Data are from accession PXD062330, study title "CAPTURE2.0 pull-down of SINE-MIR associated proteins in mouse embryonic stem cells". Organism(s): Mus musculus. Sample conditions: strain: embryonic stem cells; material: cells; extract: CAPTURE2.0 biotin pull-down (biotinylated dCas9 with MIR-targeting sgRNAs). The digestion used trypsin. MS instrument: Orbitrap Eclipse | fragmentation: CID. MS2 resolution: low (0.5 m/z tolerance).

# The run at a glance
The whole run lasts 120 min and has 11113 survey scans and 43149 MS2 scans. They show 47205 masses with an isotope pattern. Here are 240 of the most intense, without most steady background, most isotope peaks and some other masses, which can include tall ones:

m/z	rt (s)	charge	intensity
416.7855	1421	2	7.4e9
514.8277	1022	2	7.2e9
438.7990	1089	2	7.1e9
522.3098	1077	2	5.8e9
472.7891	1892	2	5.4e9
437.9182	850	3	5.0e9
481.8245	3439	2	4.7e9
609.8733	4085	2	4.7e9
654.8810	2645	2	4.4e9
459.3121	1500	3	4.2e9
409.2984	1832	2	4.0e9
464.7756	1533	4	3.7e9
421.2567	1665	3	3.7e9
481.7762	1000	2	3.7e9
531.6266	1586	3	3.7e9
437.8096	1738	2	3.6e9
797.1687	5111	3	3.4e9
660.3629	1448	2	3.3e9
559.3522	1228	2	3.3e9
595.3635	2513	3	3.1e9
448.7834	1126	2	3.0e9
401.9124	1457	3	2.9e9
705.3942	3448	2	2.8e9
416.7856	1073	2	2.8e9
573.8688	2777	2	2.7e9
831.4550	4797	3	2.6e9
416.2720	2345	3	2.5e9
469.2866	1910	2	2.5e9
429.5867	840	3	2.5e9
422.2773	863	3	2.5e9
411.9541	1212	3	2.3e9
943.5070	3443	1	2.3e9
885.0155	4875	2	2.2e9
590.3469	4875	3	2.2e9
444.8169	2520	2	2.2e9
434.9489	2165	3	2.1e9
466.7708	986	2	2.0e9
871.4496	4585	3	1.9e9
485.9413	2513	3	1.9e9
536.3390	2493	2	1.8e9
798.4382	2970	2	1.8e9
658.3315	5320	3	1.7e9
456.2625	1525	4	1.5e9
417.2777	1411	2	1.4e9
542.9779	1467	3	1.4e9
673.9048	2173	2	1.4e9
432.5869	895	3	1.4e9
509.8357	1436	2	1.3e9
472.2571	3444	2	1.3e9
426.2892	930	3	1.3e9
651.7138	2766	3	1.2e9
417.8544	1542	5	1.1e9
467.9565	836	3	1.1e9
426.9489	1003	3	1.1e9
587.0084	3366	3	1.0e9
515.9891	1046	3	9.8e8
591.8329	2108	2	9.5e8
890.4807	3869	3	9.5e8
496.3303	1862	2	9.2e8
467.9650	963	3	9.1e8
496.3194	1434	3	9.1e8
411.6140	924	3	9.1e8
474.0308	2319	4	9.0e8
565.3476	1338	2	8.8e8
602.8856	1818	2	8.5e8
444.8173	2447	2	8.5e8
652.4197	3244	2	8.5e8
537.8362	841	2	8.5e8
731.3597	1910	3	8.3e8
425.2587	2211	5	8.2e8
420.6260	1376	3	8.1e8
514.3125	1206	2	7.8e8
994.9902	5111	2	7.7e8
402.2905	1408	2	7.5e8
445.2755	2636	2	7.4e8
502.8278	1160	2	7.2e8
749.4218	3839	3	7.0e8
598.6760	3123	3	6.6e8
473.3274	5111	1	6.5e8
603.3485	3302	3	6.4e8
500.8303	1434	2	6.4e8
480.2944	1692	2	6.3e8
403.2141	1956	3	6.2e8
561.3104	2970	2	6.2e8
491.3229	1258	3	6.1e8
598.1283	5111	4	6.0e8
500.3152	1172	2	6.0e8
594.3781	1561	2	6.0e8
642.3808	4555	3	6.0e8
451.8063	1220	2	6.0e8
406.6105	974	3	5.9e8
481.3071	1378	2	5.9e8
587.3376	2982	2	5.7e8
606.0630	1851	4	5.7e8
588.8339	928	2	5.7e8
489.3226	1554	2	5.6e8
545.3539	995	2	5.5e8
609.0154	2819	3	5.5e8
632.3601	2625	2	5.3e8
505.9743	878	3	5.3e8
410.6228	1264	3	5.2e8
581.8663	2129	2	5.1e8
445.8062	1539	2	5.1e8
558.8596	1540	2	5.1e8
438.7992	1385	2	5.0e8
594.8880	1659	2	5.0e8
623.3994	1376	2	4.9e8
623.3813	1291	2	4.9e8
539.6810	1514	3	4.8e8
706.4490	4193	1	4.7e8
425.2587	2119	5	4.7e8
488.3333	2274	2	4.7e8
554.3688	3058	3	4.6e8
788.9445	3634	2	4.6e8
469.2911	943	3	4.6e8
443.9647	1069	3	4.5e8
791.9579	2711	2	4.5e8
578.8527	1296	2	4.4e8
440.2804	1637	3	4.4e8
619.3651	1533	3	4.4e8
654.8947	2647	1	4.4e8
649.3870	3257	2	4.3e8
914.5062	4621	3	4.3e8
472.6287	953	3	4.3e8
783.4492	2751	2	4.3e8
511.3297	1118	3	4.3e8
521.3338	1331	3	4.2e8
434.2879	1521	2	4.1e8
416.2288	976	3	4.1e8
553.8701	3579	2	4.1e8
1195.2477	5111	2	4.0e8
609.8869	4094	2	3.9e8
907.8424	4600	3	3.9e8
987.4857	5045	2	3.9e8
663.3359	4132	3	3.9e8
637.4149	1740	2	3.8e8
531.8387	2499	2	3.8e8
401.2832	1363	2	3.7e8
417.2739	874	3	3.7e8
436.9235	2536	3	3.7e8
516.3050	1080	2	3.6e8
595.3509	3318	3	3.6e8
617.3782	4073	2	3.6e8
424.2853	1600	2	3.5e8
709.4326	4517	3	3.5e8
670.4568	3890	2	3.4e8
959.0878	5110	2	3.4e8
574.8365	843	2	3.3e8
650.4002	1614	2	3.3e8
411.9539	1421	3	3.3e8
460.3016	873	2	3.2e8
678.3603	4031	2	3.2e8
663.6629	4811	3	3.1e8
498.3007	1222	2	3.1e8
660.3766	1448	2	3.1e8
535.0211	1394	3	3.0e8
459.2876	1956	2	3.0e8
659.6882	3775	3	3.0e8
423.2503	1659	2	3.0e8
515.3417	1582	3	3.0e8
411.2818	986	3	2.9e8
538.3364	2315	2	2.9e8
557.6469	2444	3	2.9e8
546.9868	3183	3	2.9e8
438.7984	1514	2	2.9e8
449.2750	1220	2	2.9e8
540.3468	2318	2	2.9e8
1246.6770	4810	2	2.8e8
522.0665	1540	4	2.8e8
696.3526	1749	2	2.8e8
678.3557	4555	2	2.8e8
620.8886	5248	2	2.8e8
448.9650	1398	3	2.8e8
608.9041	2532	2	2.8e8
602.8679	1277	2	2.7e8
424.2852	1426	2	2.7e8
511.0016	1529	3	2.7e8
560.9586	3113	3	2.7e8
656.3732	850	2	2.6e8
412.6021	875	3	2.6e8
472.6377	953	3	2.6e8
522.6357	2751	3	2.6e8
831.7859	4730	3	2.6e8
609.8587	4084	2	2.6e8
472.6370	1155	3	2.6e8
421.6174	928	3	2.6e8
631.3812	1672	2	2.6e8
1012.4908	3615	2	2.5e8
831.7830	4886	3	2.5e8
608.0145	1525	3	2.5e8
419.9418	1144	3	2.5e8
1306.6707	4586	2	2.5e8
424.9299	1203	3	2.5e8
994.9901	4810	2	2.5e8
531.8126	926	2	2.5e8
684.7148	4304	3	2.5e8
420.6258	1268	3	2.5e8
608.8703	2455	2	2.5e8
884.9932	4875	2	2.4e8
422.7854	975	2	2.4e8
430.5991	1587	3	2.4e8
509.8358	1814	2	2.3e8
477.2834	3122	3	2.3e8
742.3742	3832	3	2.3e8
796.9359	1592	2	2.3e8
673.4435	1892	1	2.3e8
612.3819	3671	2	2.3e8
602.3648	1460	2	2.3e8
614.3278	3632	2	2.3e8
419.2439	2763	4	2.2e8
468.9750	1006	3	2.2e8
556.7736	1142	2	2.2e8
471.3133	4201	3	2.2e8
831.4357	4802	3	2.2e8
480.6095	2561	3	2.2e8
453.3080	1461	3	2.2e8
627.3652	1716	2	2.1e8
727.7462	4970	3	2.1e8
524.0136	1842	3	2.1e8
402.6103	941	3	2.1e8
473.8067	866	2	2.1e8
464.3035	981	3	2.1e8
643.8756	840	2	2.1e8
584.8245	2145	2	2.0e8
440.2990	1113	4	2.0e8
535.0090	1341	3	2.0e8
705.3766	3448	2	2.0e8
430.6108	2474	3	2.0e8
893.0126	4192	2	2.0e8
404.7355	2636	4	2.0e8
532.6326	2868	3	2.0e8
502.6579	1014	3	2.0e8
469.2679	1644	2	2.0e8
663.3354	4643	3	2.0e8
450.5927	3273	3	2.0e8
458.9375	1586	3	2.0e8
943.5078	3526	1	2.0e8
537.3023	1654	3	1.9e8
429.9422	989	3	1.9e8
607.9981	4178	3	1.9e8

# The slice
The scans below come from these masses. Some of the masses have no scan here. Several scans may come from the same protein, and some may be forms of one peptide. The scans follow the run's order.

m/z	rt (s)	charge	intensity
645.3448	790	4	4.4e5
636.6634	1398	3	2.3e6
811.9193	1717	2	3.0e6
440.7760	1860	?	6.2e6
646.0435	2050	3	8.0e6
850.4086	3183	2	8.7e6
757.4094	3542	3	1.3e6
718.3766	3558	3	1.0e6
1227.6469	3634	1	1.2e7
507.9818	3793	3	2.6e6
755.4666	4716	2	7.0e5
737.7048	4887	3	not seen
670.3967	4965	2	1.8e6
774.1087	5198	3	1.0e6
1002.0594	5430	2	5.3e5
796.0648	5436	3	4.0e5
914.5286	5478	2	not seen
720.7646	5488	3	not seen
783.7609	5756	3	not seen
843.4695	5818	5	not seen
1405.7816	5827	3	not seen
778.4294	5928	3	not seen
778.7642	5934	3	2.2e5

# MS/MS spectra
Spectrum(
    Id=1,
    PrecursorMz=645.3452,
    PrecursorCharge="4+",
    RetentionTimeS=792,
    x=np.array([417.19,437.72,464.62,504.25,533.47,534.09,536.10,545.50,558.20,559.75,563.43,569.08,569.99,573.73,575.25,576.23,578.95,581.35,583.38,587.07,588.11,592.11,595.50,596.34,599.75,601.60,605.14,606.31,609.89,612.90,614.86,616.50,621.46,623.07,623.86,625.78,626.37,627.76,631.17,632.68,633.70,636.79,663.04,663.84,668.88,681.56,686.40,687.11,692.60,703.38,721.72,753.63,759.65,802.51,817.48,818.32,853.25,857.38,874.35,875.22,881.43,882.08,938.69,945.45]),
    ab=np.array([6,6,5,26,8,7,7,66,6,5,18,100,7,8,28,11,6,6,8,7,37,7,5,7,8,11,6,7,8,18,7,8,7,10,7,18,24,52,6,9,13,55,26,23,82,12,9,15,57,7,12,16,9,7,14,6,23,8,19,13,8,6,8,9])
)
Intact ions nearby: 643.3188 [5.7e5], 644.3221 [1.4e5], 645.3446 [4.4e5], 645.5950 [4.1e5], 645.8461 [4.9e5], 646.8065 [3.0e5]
Possible identities:
1) [+229.1629]-VHQNK[+229.1629]PAASNQAGNQASNQR | 99%
Assigned peaks: 417.19 (y3) | 504.25 (y4) | 575.25 (y5) | 703.38 (y6) | 874.35 (y8) | 945.45 (y9) | 753.63 (b10²⁺) | 545.50 (b11³⁺) | 853.25 (b12²⁺) | 569.08 (b12³⁺) | 881.43 (b13²⁺) | 588.11 (b13³⁺) | 938.69 (b14²⁺) | 668.88 (b15³⁺) | 692.60 (b16³⁺) | 721.72 (b17³⁺) | 759.65 (b18³⁺) | 857.38 (y8-NH3) | 817.48 (y7 or b11²⁺) | 576.23 (y5 isotope) | 875.22 (y8 isotope)

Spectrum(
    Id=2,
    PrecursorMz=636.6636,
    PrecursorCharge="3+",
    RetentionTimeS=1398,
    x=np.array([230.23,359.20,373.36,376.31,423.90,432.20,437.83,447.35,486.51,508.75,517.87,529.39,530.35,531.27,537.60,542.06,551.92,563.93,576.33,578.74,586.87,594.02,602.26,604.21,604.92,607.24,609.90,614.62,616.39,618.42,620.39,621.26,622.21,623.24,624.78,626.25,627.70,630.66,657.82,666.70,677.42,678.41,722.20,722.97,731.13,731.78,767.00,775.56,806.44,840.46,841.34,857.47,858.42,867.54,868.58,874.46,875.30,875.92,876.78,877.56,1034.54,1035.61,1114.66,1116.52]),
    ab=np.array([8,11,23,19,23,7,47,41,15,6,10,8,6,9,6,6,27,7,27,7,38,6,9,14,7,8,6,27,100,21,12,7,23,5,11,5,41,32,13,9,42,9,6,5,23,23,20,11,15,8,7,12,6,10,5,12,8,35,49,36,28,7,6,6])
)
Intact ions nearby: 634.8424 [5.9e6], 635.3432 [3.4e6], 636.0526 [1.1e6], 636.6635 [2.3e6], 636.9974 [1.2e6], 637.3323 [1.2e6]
Possible identities:
1) [+229.1629]-ERTEEPMETEAK[+229.1629] | 99%
Assigned peaks: 376.31 (y1) | 447.35 (y2) | 576.33 (y3) | 677.42 (y4) | 806.44 (y5) | 1034.54 (y7) | 517.87 (y7²⁺) | 775.56 (y11²⁺) | 359.20 (b1) | 373.36 (b4²⁺) | 874.46 (b5) | 437.83 (b5²⁺) | 486.51 (b6²⁺) | 551.92 (b7²⁺) | 666.70 (b9²⁺) | 731.78 (b10²⁺) | 767.00 (b11²⁺) | 508.75 (y7-H2O²⁺) | 857.47 (b5-NH3) | 657.82 (b9-H2O²⁺) | 616.39 (b3 or b8²⁺) | 630.66 (prec-H2O³⁺) | 678.41 (y4 isotope) | 858.42 (b5-NH3 isotope) | 875.30 (b5 isotope) | 1035.61 (y7 isotope)

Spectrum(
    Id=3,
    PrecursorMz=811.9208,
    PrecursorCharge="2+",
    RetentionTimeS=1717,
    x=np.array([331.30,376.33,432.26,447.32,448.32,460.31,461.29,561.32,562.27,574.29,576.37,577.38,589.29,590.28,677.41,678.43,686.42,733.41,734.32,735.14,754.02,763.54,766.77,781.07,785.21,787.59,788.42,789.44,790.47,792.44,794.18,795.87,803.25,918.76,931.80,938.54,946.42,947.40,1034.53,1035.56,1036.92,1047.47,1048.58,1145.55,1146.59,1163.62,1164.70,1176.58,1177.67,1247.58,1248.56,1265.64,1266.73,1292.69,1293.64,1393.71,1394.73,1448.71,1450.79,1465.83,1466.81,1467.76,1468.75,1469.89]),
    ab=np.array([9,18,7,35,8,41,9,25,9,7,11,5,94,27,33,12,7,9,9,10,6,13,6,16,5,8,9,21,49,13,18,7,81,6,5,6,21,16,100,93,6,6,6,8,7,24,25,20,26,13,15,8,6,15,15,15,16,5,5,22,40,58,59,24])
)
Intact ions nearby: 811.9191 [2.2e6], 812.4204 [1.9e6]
Against scan 2, this peptide measures about 285.14 Da lighter. The peaks in common include scan 2's y1, y2, y3, y4 and y7. Shifted by that mass: scan 2's b5 to 589.29 (b3 here).
Possible identities:
1) [+229.1629]-TEEPMETEAK[+229.1629] | 99%
Assigned peaks: 376.33 (y1) | 447.32 (y2) | 576.37 (y3) | 677.41 (y4) | 1034.53 (y7) | 1163.62 (y8) | 1292.69 (y9) | 331.30 (b1) | 460.31 (b2) | 589.29 (b3) | 686.42 (b4) | 946.42 (b6) | 1047.47 (b7) | 1176.58 (b8) | 1247.58 (b9) | 788.42 (y5-H2O) | 1145.55 (y8-H2O) | 432.26 (a2) | 561.32 (a3) | 789.44 (y5-NH3 or a5) | 803.25 (prec-H2O²⁺) | 448.32 (y2 isotope) | 461.29 (b2 isotope) | 577.38 (y3 isotope) | 590.28 (b3 isotope) | 678.43 (y4 isotope) | 947.40 (b6 isotope) | 1293.64 (y9 isotope)

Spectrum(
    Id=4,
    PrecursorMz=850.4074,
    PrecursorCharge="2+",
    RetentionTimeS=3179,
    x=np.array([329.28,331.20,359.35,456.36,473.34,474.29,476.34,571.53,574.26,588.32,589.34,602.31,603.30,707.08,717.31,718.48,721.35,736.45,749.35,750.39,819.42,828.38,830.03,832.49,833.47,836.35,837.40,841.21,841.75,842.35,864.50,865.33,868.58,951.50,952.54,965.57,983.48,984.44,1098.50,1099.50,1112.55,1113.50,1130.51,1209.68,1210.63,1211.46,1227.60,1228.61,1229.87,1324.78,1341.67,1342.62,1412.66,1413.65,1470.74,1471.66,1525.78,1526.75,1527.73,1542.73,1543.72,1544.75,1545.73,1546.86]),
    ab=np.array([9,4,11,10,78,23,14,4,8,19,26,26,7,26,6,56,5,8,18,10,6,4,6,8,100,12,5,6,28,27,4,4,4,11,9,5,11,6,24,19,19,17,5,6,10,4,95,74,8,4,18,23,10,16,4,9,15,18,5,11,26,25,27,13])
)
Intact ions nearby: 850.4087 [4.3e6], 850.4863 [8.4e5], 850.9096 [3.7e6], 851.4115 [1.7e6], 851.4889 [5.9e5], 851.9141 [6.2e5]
Possible identities:
1) [+229.1629]-ENEFSFEDNAIR | 99%
Assigned peaks: 588.32 (y5) | 717.31 (y6) | 864.50 (y7) | 951.50 (y8) | 476.34 (y8²⁺) | 1098.50 (y9) | 1227.60 (y10) | 602.31 (b3) | 749.35 (b4) | 836.35 (b5) | 983.48 (b6) | 1112.55 (b7) | 1412.66 (b10) | 1525.78 (b11) | 819.42 (b5-NH3) | 965.57 (b6-H2O) | 331.20 (a1) | 574.26 (a3) | 721.35 (a4) | 359.35 (y3 or b1) | 456.36 (b2-NH3 or y4-NH3) | 473.34 (y4 or b2) | 1210.63 (y10-NH3 or b8-NH3) | 1341.67 (y11 or b9) | 841.75 (prec-H2O²⁺) | 603.30 (b3 isotope) | 750.39 (b4 isotope) | 837.40 (b5 isotope) | 984.44 (b6 isotope) | 1099.50 (y9 isotope) | 1113.50 (b7 isotope) | 1228.61 (y10 isotope) | 1526.75 (b11 isotope)

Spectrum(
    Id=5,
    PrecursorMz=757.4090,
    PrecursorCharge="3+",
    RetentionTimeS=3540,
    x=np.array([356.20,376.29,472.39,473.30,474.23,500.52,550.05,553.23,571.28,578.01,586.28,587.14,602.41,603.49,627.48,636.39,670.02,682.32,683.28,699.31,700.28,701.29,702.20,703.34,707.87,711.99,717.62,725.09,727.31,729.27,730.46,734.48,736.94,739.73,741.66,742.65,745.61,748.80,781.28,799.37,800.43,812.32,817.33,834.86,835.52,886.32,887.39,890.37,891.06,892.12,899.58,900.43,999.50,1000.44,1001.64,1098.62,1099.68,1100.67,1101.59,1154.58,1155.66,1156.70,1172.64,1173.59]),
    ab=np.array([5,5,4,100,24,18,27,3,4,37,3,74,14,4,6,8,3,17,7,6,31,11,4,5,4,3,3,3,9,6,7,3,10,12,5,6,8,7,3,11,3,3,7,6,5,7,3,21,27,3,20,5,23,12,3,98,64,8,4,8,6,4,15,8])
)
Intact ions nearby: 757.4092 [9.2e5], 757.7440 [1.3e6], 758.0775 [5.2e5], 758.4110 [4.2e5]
Possible identities:
1) [+229.1629]-ELIDEGIVPEEGGTEPK[+229.1629] | 99%
Assigned peaks: 376.29 (y1) | 473.30 (y2) | 602.41 (y3) | 703.34 (y4) | 1172.64 (y9) | 587.14 (y9²⁺) | 636.39 (y10²⁺) | 472.39 (b2) | 700.28 (b4) | 999.50 (b7) | 1098.62 (b8) | 550.05 (b8²⁺) | 727.31 (b11²⁺) | 899.58 (b15²⁺) | 799.37 (y6-H2O) | 1154.58 (y9-H2O) | 578.01 (y9-H2O²⁺) | 682.32 (b4-H2O) | 890.37 (b15-H2O²⁺) | 474.23 (y2 isotope) | 603.49 (y3 isotope) | 683.28 (b4-H2O isotope) | 701.29 (b4 isotope) | 1000.44 (b7 isotope) | 1099.68 (b8 isotope) | 1155.66 (y9-H2O isotope) | 1173.59 (y9 isotope)

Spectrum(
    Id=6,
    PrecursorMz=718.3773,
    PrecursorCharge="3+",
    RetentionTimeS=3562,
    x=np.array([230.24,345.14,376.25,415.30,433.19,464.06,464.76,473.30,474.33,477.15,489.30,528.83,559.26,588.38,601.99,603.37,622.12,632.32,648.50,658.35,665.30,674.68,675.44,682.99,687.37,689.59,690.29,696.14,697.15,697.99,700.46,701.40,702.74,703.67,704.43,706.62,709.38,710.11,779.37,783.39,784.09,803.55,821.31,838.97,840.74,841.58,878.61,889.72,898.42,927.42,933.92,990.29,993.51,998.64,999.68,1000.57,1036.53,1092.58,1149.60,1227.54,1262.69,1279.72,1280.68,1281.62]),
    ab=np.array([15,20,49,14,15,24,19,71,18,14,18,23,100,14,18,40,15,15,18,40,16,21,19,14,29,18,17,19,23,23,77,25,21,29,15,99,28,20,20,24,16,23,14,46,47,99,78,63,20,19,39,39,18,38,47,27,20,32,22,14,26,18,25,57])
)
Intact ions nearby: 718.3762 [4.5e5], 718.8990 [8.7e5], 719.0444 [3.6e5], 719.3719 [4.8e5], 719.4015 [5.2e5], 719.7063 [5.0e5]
Possible identities:
1) [+229.1629]-AIIRENEFSFEDNAIR | 98%
Assigned peaks: 473.30 (y4) | 588.38 (y5) | 1227.54 (y10) | 927.42 (y15²⁺) | 464.06 (b6²⁺) | 601.99 (b8²⁺) | 783.39 (b11²⁺) | 840.74 (b12²⁺) | 933.92 (b14²⁺) | 990.29 (b15²⁺) | 710.11 (b10-H2O²⁺) | 898.42 (b13²⁺ or a6) | 474.33 (y4 isotope)

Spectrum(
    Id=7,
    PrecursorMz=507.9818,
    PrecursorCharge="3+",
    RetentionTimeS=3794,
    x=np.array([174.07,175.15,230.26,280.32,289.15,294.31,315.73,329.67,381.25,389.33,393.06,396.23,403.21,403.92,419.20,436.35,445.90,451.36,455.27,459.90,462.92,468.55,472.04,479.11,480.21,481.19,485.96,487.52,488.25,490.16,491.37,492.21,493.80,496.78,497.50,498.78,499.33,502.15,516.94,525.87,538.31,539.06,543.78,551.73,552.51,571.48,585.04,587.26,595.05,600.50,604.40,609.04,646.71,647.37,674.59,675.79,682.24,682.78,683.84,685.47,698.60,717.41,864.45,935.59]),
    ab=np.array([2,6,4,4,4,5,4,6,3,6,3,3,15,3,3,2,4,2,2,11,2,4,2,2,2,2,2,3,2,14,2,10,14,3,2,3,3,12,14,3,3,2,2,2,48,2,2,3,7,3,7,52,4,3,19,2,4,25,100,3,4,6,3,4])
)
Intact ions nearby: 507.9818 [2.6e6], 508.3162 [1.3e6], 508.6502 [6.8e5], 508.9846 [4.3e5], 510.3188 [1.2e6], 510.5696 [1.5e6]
Possible identities:
1) [+229.1629]-K[+229.1629]AFLNAIMR | 99%
Assigned peaks: 175.15 (y1) | 419.20 (y3) | 490.16 (y4) | 604.40 (y5) | 717.41 (y6) | 864.45 (y7) | 935.59 (y8) | 403.21 (b3²⁺) | 459.90 (b4²⁺) | 516.94 (b5²⁺) | 552.51 (b6²⁺) | 609.04 (b7²⁺) | 674.59 (b8²⁺) | 289.15 (y2-NH3) | 502.15 (prec-H2O³⁺)

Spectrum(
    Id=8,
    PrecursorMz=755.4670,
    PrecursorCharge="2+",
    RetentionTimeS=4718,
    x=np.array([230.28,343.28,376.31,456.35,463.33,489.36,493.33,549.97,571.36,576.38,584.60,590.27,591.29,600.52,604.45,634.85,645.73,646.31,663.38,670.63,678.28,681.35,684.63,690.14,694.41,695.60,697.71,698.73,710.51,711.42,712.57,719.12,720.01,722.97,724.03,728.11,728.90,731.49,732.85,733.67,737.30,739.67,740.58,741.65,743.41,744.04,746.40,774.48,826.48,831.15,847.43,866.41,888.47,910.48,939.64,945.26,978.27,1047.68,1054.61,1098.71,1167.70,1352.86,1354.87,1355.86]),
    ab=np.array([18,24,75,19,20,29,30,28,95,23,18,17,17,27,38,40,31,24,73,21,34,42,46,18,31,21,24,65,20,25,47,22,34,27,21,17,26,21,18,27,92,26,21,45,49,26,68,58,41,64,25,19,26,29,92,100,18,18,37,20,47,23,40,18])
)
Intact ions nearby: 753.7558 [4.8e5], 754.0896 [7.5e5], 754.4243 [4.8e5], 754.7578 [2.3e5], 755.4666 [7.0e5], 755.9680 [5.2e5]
Possible identities:
1) [+229.1629]-ILDLYSLSK[+229.1629] | 99%
Assigned peaks: 376.31 (y1) | 463.33 (y2) | 576.38 (y3) | 663.38 (y4) | 826.48 (y5) | 939.64 (y6) | 1054.61 (y7) | 1167.70 (y8) | 584.60 (y8²⁺) | 343.28 (b1) | 456.35 (b2) | 571.36 (b3) | 847.43 (b5) | 1047.68 (b7) | 746.40 (prec-H2O²⁺)

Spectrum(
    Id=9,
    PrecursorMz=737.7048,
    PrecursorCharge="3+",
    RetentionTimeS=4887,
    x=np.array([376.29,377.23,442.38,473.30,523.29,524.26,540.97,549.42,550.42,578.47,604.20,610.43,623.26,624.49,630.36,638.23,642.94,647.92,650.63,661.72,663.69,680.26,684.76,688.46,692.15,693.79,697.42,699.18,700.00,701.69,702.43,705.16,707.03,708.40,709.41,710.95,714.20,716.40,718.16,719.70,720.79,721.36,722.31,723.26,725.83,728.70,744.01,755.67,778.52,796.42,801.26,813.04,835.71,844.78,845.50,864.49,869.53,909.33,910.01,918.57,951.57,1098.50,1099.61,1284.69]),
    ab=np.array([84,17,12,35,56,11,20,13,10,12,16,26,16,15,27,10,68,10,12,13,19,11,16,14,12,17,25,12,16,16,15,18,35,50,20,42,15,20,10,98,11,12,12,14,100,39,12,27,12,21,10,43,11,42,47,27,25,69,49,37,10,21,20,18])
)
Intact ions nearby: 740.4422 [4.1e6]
Possible identities:
1) [+229.1629]-EYTLQSFGEMADSFK[+229.1629] | 99%
Assigned peaks: 376.29 (y1) | 523.29 (y2) | 610.43 (y3) | 796.42 (y5) | 845.50 (y13²⁺) | 623.26 (b3) | 864.49 (b5) | 951.57 (b6) | 1098.50 (b7) | 578.47 (b8²⁺) | 1284.69 (b9) | 642.94 (b9²⁺) | 708.40 (b10²⁺) | 744.01 (b11²⁺) | 844.78 (b13²⁺) | 918.57 (b14²⁺) | 540.97 (b7-H2O²⁺) | 377.23 (y1 isotope) | 524.26 (y2 isotope)

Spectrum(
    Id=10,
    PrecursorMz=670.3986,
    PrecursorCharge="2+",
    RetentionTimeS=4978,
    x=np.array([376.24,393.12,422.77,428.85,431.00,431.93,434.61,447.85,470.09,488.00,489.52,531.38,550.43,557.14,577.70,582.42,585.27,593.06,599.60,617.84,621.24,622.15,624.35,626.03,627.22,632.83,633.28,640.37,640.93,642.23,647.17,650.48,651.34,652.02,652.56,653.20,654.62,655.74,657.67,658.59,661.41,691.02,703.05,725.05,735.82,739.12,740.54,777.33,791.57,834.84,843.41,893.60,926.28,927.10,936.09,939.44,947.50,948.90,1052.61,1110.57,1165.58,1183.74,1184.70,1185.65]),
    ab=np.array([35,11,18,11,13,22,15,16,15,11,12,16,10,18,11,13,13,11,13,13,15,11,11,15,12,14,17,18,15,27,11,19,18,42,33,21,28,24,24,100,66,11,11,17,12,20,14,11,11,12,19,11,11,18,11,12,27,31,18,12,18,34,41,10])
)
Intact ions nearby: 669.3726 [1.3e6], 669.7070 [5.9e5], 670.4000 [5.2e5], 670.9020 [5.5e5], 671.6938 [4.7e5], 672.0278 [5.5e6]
Possible identities:
1) [+229.1629]-YSFIQALIR | 85%
Assigned peaks: 431.00 (y7²⁺) | 947.50 (y8) | 393.12 (b1) | 740.54 (b4) | 939.44 (b6) | 1052.61 (b7) | 1165.58 (b8) | 661.41 (prec-H2O²⁺)

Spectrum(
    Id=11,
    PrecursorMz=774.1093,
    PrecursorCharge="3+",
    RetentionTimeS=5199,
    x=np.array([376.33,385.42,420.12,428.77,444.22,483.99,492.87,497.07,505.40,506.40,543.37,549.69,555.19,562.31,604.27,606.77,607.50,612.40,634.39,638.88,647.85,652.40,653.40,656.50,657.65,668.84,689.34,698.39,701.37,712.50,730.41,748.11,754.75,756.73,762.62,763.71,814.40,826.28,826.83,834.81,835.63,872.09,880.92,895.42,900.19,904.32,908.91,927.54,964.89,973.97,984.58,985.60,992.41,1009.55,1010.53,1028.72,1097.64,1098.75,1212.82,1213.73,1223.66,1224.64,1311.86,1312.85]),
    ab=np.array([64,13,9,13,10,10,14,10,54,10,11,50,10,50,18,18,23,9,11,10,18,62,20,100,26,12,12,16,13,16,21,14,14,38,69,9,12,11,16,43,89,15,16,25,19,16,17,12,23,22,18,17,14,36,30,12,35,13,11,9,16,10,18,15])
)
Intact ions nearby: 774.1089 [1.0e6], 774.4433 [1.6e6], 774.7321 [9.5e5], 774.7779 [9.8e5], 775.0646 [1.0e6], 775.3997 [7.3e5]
Possible identities:
1) [+229.1629]-VLTLLSQIDVNNEFEK[+229.1629] | 99%
Assigned peaks: 376.33 (y1) | 505.40 (y2) | 652.40 (y3) | 895.42 (y5) | 1009.55 (y6) | 1223.66 (y8) | 612.40 (y8²⁺) | 668.84 (y9²⁺) | 543.37 (b3) | 984.58 (b7) | 1097.64 (b8) | 549.69 (b8²⁺) | 1212.82 (b9) | 1311.86 (b10) | 834.81 (b13²⁺) | 634.39 (y3-H2O) | 656.50 (b4 or b10²⁺) | 506.40 (y2 isotope) | 653.40 (y3 isotope) | 1010.53 (y6 isotope) | 1098.75 (b8 isotope) | 1213.73 (b9 isotope) | 1224.64 (y8 isotope) | 1312.85 (b10 isotope)

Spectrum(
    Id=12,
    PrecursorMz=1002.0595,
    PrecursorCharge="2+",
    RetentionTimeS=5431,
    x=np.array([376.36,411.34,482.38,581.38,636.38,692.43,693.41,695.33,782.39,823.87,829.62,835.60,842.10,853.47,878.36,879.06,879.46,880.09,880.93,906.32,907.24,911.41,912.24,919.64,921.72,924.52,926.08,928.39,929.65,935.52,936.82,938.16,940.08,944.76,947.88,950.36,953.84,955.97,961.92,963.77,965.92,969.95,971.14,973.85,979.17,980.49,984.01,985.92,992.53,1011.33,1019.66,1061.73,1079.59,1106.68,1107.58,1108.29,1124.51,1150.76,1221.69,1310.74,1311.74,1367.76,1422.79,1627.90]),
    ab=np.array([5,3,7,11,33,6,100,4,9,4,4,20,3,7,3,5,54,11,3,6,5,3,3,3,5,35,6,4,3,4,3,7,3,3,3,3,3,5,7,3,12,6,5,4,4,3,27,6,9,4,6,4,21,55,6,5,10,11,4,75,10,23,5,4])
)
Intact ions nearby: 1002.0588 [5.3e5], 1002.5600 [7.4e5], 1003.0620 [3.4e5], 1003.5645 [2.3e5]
Possible identities:
1) [+42.0106]-AALLAVNSAASLWGPYK[+229.1629] | 99%
Assigned peaks: 376.36 (y1) | 636.38 (y3) | 693.41 (y4) | 879.46 (y5) | 992.53 (y6) | 1079.59 (y7) | 1150.76 (y8) | 1221.69 (y9) | 1422.79 (y11) | 411.34 (b4) | 482.38 (b5) | 581.38 (b6) | 695.33 (b7) | 782.39 (b8) | 853.47 (b9) | 924.52 (b10) | 1124.51 (b12) | 1310.74 (b13) | 1367.76 (b14) | 1627.90 (b16) | 835.60 (b9-H2O) | 1106.68 (b12-H2O) | 1311.74 (b13 isotope)

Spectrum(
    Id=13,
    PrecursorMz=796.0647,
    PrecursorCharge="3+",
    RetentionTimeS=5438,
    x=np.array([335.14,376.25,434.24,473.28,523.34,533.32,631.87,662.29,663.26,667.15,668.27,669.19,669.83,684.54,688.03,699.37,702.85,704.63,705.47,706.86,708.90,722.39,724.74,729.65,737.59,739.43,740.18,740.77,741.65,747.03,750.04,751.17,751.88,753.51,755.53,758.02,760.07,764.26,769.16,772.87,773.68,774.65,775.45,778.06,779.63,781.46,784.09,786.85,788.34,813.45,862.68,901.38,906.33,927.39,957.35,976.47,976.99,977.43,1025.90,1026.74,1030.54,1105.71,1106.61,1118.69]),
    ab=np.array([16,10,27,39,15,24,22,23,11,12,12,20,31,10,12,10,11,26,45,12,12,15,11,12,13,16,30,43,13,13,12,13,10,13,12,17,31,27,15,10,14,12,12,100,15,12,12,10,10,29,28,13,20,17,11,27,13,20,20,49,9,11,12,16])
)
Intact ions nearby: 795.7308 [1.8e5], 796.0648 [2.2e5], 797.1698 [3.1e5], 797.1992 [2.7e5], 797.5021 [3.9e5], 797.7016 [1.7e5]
Possible identities:
1) [+229.1629]-ENMAIIESYGAALMEVVC[+57.0215]R picked at isotope +1 | 99%
Assigned peaks: 335.14 (y2) | 434.24 (y3) | 533.32 (y4) | 662.29 (y5) | 906.33 (y7) | 473.28 (b2) | 788.34 (b5) | 1030.54 (b7) | 669.83 (b10²⁺) | 740.77 (b12²⁺) | 862.68 (b14²⁺) | 976.47 (b16²⁺) | 663.26 (y5 isotope)

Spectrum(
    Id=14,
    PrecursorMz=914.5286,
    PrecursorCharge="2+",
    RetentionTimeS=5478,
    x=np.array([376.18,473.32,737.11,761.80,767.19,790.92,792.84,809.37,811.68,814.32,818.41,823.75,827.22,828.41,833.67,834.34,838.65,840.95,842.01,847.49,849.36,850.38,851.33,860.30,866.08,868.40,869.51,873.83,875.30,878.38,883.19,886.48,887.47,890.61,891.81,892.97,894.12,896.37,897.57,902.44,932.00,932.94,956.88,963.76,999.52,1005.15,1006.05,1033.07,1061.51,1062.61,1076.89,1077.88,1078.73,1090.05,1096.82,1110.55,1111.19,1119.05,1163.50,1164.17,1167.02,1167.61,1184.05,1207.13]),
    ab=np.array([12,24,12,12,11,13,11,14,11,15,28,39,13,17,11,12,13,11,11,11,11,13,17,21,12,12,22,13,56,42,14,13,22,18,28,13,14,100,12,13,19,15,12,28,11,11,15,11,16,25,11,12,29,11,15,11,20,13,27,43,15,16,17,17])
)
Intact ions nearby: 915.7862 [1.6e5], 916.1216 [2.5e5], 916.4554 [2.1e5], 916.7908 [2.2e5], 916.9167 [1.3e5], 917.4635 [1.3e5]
Possible identities: no peptide assigned

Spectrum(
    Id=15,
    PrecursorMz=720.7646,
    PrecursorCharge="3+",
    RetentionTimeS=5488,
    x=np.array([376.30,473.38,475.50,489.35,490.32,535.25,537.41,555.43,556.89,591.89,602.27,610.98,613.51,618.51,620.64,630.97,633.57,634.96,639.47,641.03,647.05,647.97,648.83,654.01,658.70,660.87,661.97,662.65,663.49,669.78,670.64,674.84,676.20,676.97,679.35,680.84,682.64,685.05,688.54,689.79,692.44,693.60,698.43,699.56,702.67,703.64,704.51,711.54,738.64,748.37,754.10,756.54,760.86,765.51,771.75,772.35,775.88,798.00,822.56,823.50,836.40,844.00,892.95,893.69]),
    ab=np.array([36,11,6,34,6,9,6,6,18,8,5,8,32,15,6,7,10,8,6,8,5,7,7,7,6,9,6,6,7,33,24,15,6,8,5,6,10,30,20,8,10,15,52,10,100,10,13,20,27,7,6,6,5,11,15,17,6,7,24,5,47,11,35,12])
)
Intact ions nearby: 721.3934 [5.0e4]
Possible identities:
1) [+229.1629]-NPPNLALYLLGFELK[+229.1629] | 90%
Assigned peaks: 376.30 (y1) | 489.35 (y2) | 618.51 (y3) | 822.56 (y5) | 556.89 (b8²⁺) | 613.51 (b9²⁺) | 669.78 (b10²⁺) | 892.95 (b14²⁺) | 698.43 (y10²⁺ or b11²⁺) | 765.51 (y4 or b5) | 836.40 (b13²⁺ or b6) | 490.32 (y2 isotope) | 823.50 (y5 isotope)

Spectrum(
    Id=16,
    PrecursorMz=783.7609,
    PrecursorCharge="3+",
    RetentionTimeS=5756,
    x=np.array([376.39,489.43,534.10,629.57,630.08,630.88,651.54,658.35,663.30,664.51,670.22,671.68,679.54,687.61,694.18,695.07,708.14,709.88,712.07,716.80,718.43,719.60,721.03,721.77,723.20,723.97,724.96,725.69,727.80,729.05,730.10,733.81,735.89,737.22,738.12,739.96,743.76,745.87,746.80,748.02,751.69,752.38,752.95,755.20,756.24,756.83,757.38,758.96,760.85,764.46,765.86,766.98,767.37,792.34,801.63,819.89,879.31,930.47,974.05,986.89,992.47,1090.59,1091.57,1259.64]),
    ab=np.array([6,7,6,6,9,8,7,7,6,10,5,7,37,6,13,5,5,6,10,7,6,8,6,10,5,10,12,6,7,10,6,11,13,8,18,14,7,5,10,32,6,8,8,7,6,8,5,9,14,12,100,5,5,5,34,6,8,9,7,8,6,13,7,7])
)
Possible identities:
1) [+229.1629]-FGM[+15.9949]LPLGEPAVLISEFLDR | 99%
Assigned peaks: 992.47 (y8) | 1259.64 (y11) | 1090.59 (b8) | 630.08 (b10²⁺) | 735.89 (b12²⁺) | 974.05 (b16²⁺) | 679.54 (b11²⁺ or y5)

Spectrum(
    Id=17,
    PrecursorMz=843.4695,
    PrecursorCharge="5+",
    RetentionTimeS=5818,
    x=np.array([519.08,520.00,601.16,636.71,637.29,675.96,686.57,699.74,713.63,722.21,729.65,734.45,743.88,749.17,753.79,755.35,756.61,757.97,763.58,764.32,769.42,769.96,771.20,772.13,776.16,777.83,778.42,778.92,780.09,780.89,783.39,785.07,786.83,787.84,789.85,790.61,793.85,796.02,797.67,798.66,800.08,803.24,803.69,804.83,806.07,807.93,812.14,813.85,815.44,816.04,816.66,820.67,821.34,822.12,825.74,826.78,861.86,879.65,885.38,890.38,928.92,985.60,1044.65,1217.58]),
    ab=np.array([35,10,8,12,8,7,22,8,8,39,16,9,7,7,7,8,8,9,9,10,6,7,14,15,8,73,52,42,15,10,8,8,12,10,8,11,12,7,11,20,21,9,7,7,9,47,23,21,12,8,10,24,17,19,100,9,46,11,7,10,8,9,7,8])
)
Possible identities:
1) [+229.1629]-GSSGASVAAAAAAAVAVVESMVTATEVAPPPPPVEVPIRK[+229.1629] | 60%
Assigned peaks: 729.65 (y11²⁺) | 778.42 (y12²⁺) | 928.92 (b20²⁺)

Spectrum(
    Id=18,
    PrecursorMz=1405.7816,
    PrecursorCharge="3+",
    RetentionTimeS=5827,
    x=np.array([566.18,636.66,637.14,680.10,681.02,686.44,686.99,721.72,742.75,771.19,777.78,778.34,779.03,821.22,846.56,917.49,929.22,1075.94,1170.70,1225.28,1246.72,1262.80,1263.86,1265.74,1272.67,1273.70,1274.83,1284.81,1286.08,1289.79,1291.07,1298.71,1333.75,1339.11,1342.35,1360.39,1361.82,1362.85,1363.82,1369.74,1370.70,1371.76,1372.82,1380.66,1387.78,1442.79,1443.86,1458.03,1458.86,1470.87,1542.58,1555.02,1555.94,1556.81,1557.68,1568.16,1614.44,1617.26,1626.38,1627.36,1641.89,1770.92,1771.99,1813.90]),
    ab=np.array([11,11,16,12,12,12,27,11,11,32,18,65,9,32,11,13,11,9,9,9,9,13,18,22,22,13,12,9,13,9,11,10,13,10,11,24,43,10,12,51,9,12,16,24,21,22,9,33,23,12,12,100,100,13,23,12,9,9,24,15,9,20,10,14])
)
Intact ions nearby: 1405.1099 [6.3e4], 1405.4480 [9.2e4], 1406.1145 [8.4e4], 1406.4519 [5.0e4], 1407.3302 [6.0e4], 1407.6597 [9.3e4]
Possible identities:
1) [+229.1629]-GSSGASVAAAAAAAVAVVESMVTATEVAPPPPPVEVPIRK[+229.1629] picked at isotope +2 | 90%
Assigned peaks: 742.75 (y4) | 1263.86 (y9) | 1458.03 (y11) | 1555.02 (y12) | 778.34 (y12²⁺) | 1542.58 (y28²⁺) | 846.56 (b8) | 917.49 (b9) | 1272.67 (b14) | 1371.76 (b15) | 1442.79 (b16) | 821.22 (b18²⁺) | 929.22 (b20²⁺) | 1246.72 (y9-NH3) | 1369.74 (b29-H2O²⁺) | 1273.70 (b14 isotope) | 1443.86 (b16 isotope) | 1458.86 (y11 isotope) | 1555.94 (y12 isotope)

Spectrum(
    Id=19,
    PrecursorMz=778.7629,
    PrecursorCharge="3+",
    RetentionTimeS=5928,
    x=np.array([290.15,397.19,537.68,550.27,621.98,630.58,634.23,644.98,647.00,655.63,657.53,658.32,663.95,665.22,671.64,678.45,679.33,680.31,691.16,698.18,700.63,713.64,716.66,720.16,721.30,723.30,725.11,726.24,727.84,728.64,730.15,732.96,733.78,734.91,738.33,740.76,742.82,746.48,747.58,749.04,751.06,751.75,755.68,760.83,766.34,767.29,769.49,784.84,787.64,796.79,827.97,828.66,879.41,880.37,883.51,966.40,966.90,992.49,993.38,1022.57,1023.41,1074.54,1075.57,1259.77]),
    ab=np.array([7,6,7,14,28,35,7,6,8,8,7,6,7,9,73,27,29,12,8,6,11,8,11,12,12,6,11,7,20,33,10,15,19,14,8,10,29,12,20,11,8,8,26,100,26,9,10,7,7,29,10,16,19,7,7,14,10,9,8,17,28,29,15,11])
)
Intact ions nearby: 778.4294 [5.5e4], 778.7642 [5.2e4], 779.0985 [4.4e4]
Possible identities:
1) [+229.1629]-FGMLPLGEPAVLISEFLDR picked at isotope +1 | 99%
Assigned peaks: 290.15 (y2) | 550.27 (y4) | 679.33 (y5) | 766.34 (y6) | 879.41 (y7) | 992.49 (y8) | 1259.77 (y11) | 630.58 (y11²⁺) | 723.30 (y13²⁺) | 828.66 (y15²⁺) | 678.45 (b4) | 1074.54 (b8) | 621.98 (b10²⁺) | 671.64 (b11²⁺) | 727.84 (b12²⁺) | 827.97 (b14²⁺) | 1022.57 (b17²⁺) | 883.51 (b15-H2O²⁺) | 680.31 (y5 isotope) | 767.29 (y6 isotope) | 880.37 (y7 isotope) | 1075.57 (b8 isotope)

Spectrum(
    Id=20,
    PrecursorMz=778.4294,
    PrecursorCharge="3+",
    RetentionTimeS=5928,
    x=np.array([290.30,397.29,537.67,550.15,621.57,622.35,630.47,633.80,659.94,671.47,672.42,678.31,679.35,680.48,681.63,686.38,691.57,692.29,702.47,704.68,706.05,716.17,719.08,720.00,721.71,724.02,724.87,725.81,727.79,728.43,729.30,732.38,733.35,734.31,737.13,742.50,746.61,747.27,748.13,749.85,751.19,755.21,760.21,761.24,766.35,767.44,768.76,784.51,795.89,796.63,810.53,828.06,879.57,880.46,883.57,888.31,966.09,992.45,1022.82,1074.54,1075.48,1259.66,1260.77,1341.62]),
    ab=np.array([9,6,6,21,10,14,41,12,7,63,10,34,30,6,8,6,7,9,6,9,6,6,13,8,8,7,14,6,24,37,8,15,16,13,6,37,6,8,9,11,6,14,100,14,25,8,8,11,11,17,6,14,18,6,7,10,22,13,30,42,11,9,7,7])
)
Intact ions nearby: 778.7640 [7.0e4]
Against scan 16, the neutral mass is about 15.99 Da lighter. The peaks in common include that scan's y8 and y11. Shifted by that mass, divided by the ion's charge: scan 16's b8 to 1074.54, b12²⁺ to 727.79, b16²⁺ to 966.09.
Possible identities:
1) [+229.1629]-FGMLPLGEPAVLISEFLDR | 99%
Assigned peaks: 550.15 (y4) | 766.35 (y6) | 992.45 (y8) | 1259.66 (y11) | 630.47 (y11²⁺) | 678.31 (b4) | 1074.54 (b8) | 1341.62 (b11) | 671.47 (b11²⁺) | 727.79 (b12²⁺) | 784.51 (b13²⁺) | 828.06 (b14²⁺) | 966.09 (b16²⁺) | 1022.82 (b17²⁺) | 719.08 (b12-H2O²⁺) | 883.57 (b15-H2O²⁺) | 767.44 (y6 isotope) | 1075.48 (b8 isotope) | 1260.77 (y11 isotope)

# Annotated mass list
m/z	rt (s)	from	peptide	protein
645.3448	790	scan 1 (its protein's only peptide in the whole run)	[+229.1629]-VHQNK[+229.1629]PAASNQAGNQASNQR	Zfp57 (rests on one peptide)
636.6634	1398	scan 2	[+229.1629]-ERTEEPMETEAK[+229.1629]	Chd4
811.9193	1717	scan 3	[+229.1629]-TEEPMETEAK[+229.1629]	Chd4
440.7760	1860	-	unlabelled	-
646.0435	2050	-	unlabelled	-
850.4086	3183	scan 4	[+229.1629]-ENEFSFEDNAIR	Chd4 (or a close relative)
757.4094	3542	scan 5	[+229.1629]-ELIDEGIVPEEGGTEPK[+229.1629]	Zc3hc1
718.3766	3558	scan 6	[+229.1629]-AIIRENEFSFEDNAIR	Chd4
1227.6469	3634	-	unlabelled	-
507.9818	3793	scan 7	[+229.1629]-K[+229.1629]AFLNAIMR	Chd4 (or a close relative)
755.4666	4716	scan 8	[+229.1629]-ILDLYSLSK[+229.1629]	Kdm5c
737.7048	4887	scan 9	[+229.1629]-EYTLQSFGEMADSFK[+229.1629]	Kdm5c (or a close relative)
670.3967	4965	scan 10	[+229.1629]-YSFIQALIR	Nup205
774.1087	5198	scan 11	[+229.1629]-VLTLLSQIDVNNEFEK[+229.1629]	Nup205
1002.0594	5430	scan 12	[+42.0106]-AALLAVNSAASLWGPYK[+229.1629]	Nup205
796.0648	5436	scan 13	[+229.1629]-ENMAIIESYGAALMEVVC[+57.0215]R picked at isotope +1	Nup205
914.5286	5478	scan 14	unlabelled	-
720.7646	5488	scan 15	[+229.1629]-NPPNLALYLLGFELK[+229.1629]	Nup205
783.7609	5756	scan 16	[+229.1629]-FGM[+15.9949]LPLGEPAVLISEFLDR	Zc3hc1
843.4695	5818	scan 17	[+229.1629]-GSSGASVAAAAAAAVAVVESMVTATEVAPPPPPVEVPIRK[+229.1629] (uncertain)	Chd4, if the peptide is right
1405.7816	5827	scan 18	[+229.1629]-GSSGASVAAAAAAAVAVVESMVTATEVAPPPPPVEVPIRK[+229.1629] picked at isotope +2	Chd4
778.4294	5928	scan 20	[+229.1629]-FGMLPLGEPAVLISEFLDR	Zc3hc1
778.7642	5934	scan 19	[+229.1629]-FGMLPLGEPAVLISEFLDR picked at isotope +1	Zc3hc1

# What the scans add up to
- Scans 2, 3, 4, 6, 7 and 18: 6 peptides of Chromodomain-helicase-DNA-binding protein 4 (Chd4, Q6PDQ2). These scans cover residues 213-252, 807-822, 1415-1423 and 1628-1639 of its 1915 residues. 2 of the peptides could also come from a close relative. Scan 17 may belong here too.
- Scans 5, 16, 19 and 20: 2 peptides of Zinc finger C3HC-type protein 1 (Zc3hc1, Q80YV2). These scans cover residues 34-50 and 167-185 of its 501 residues.
- Scans 8 and 9: 2 peptides of Lysine-specific demethylase 5C (Kdm5c, P41230). These scans cover residues 109-117 and 391-405 of its 1554 residues. 1 of the peptides could also come from a close relative.
- Scans 10, 11, 12, 13 and 15: 5 peptides of Nucleoporin 205 (Nup205, B9EJ54). These scans cover residues 2-18, 186-201, 998-1012, 1465-1483 and 1989-1997 of its 2008 residues.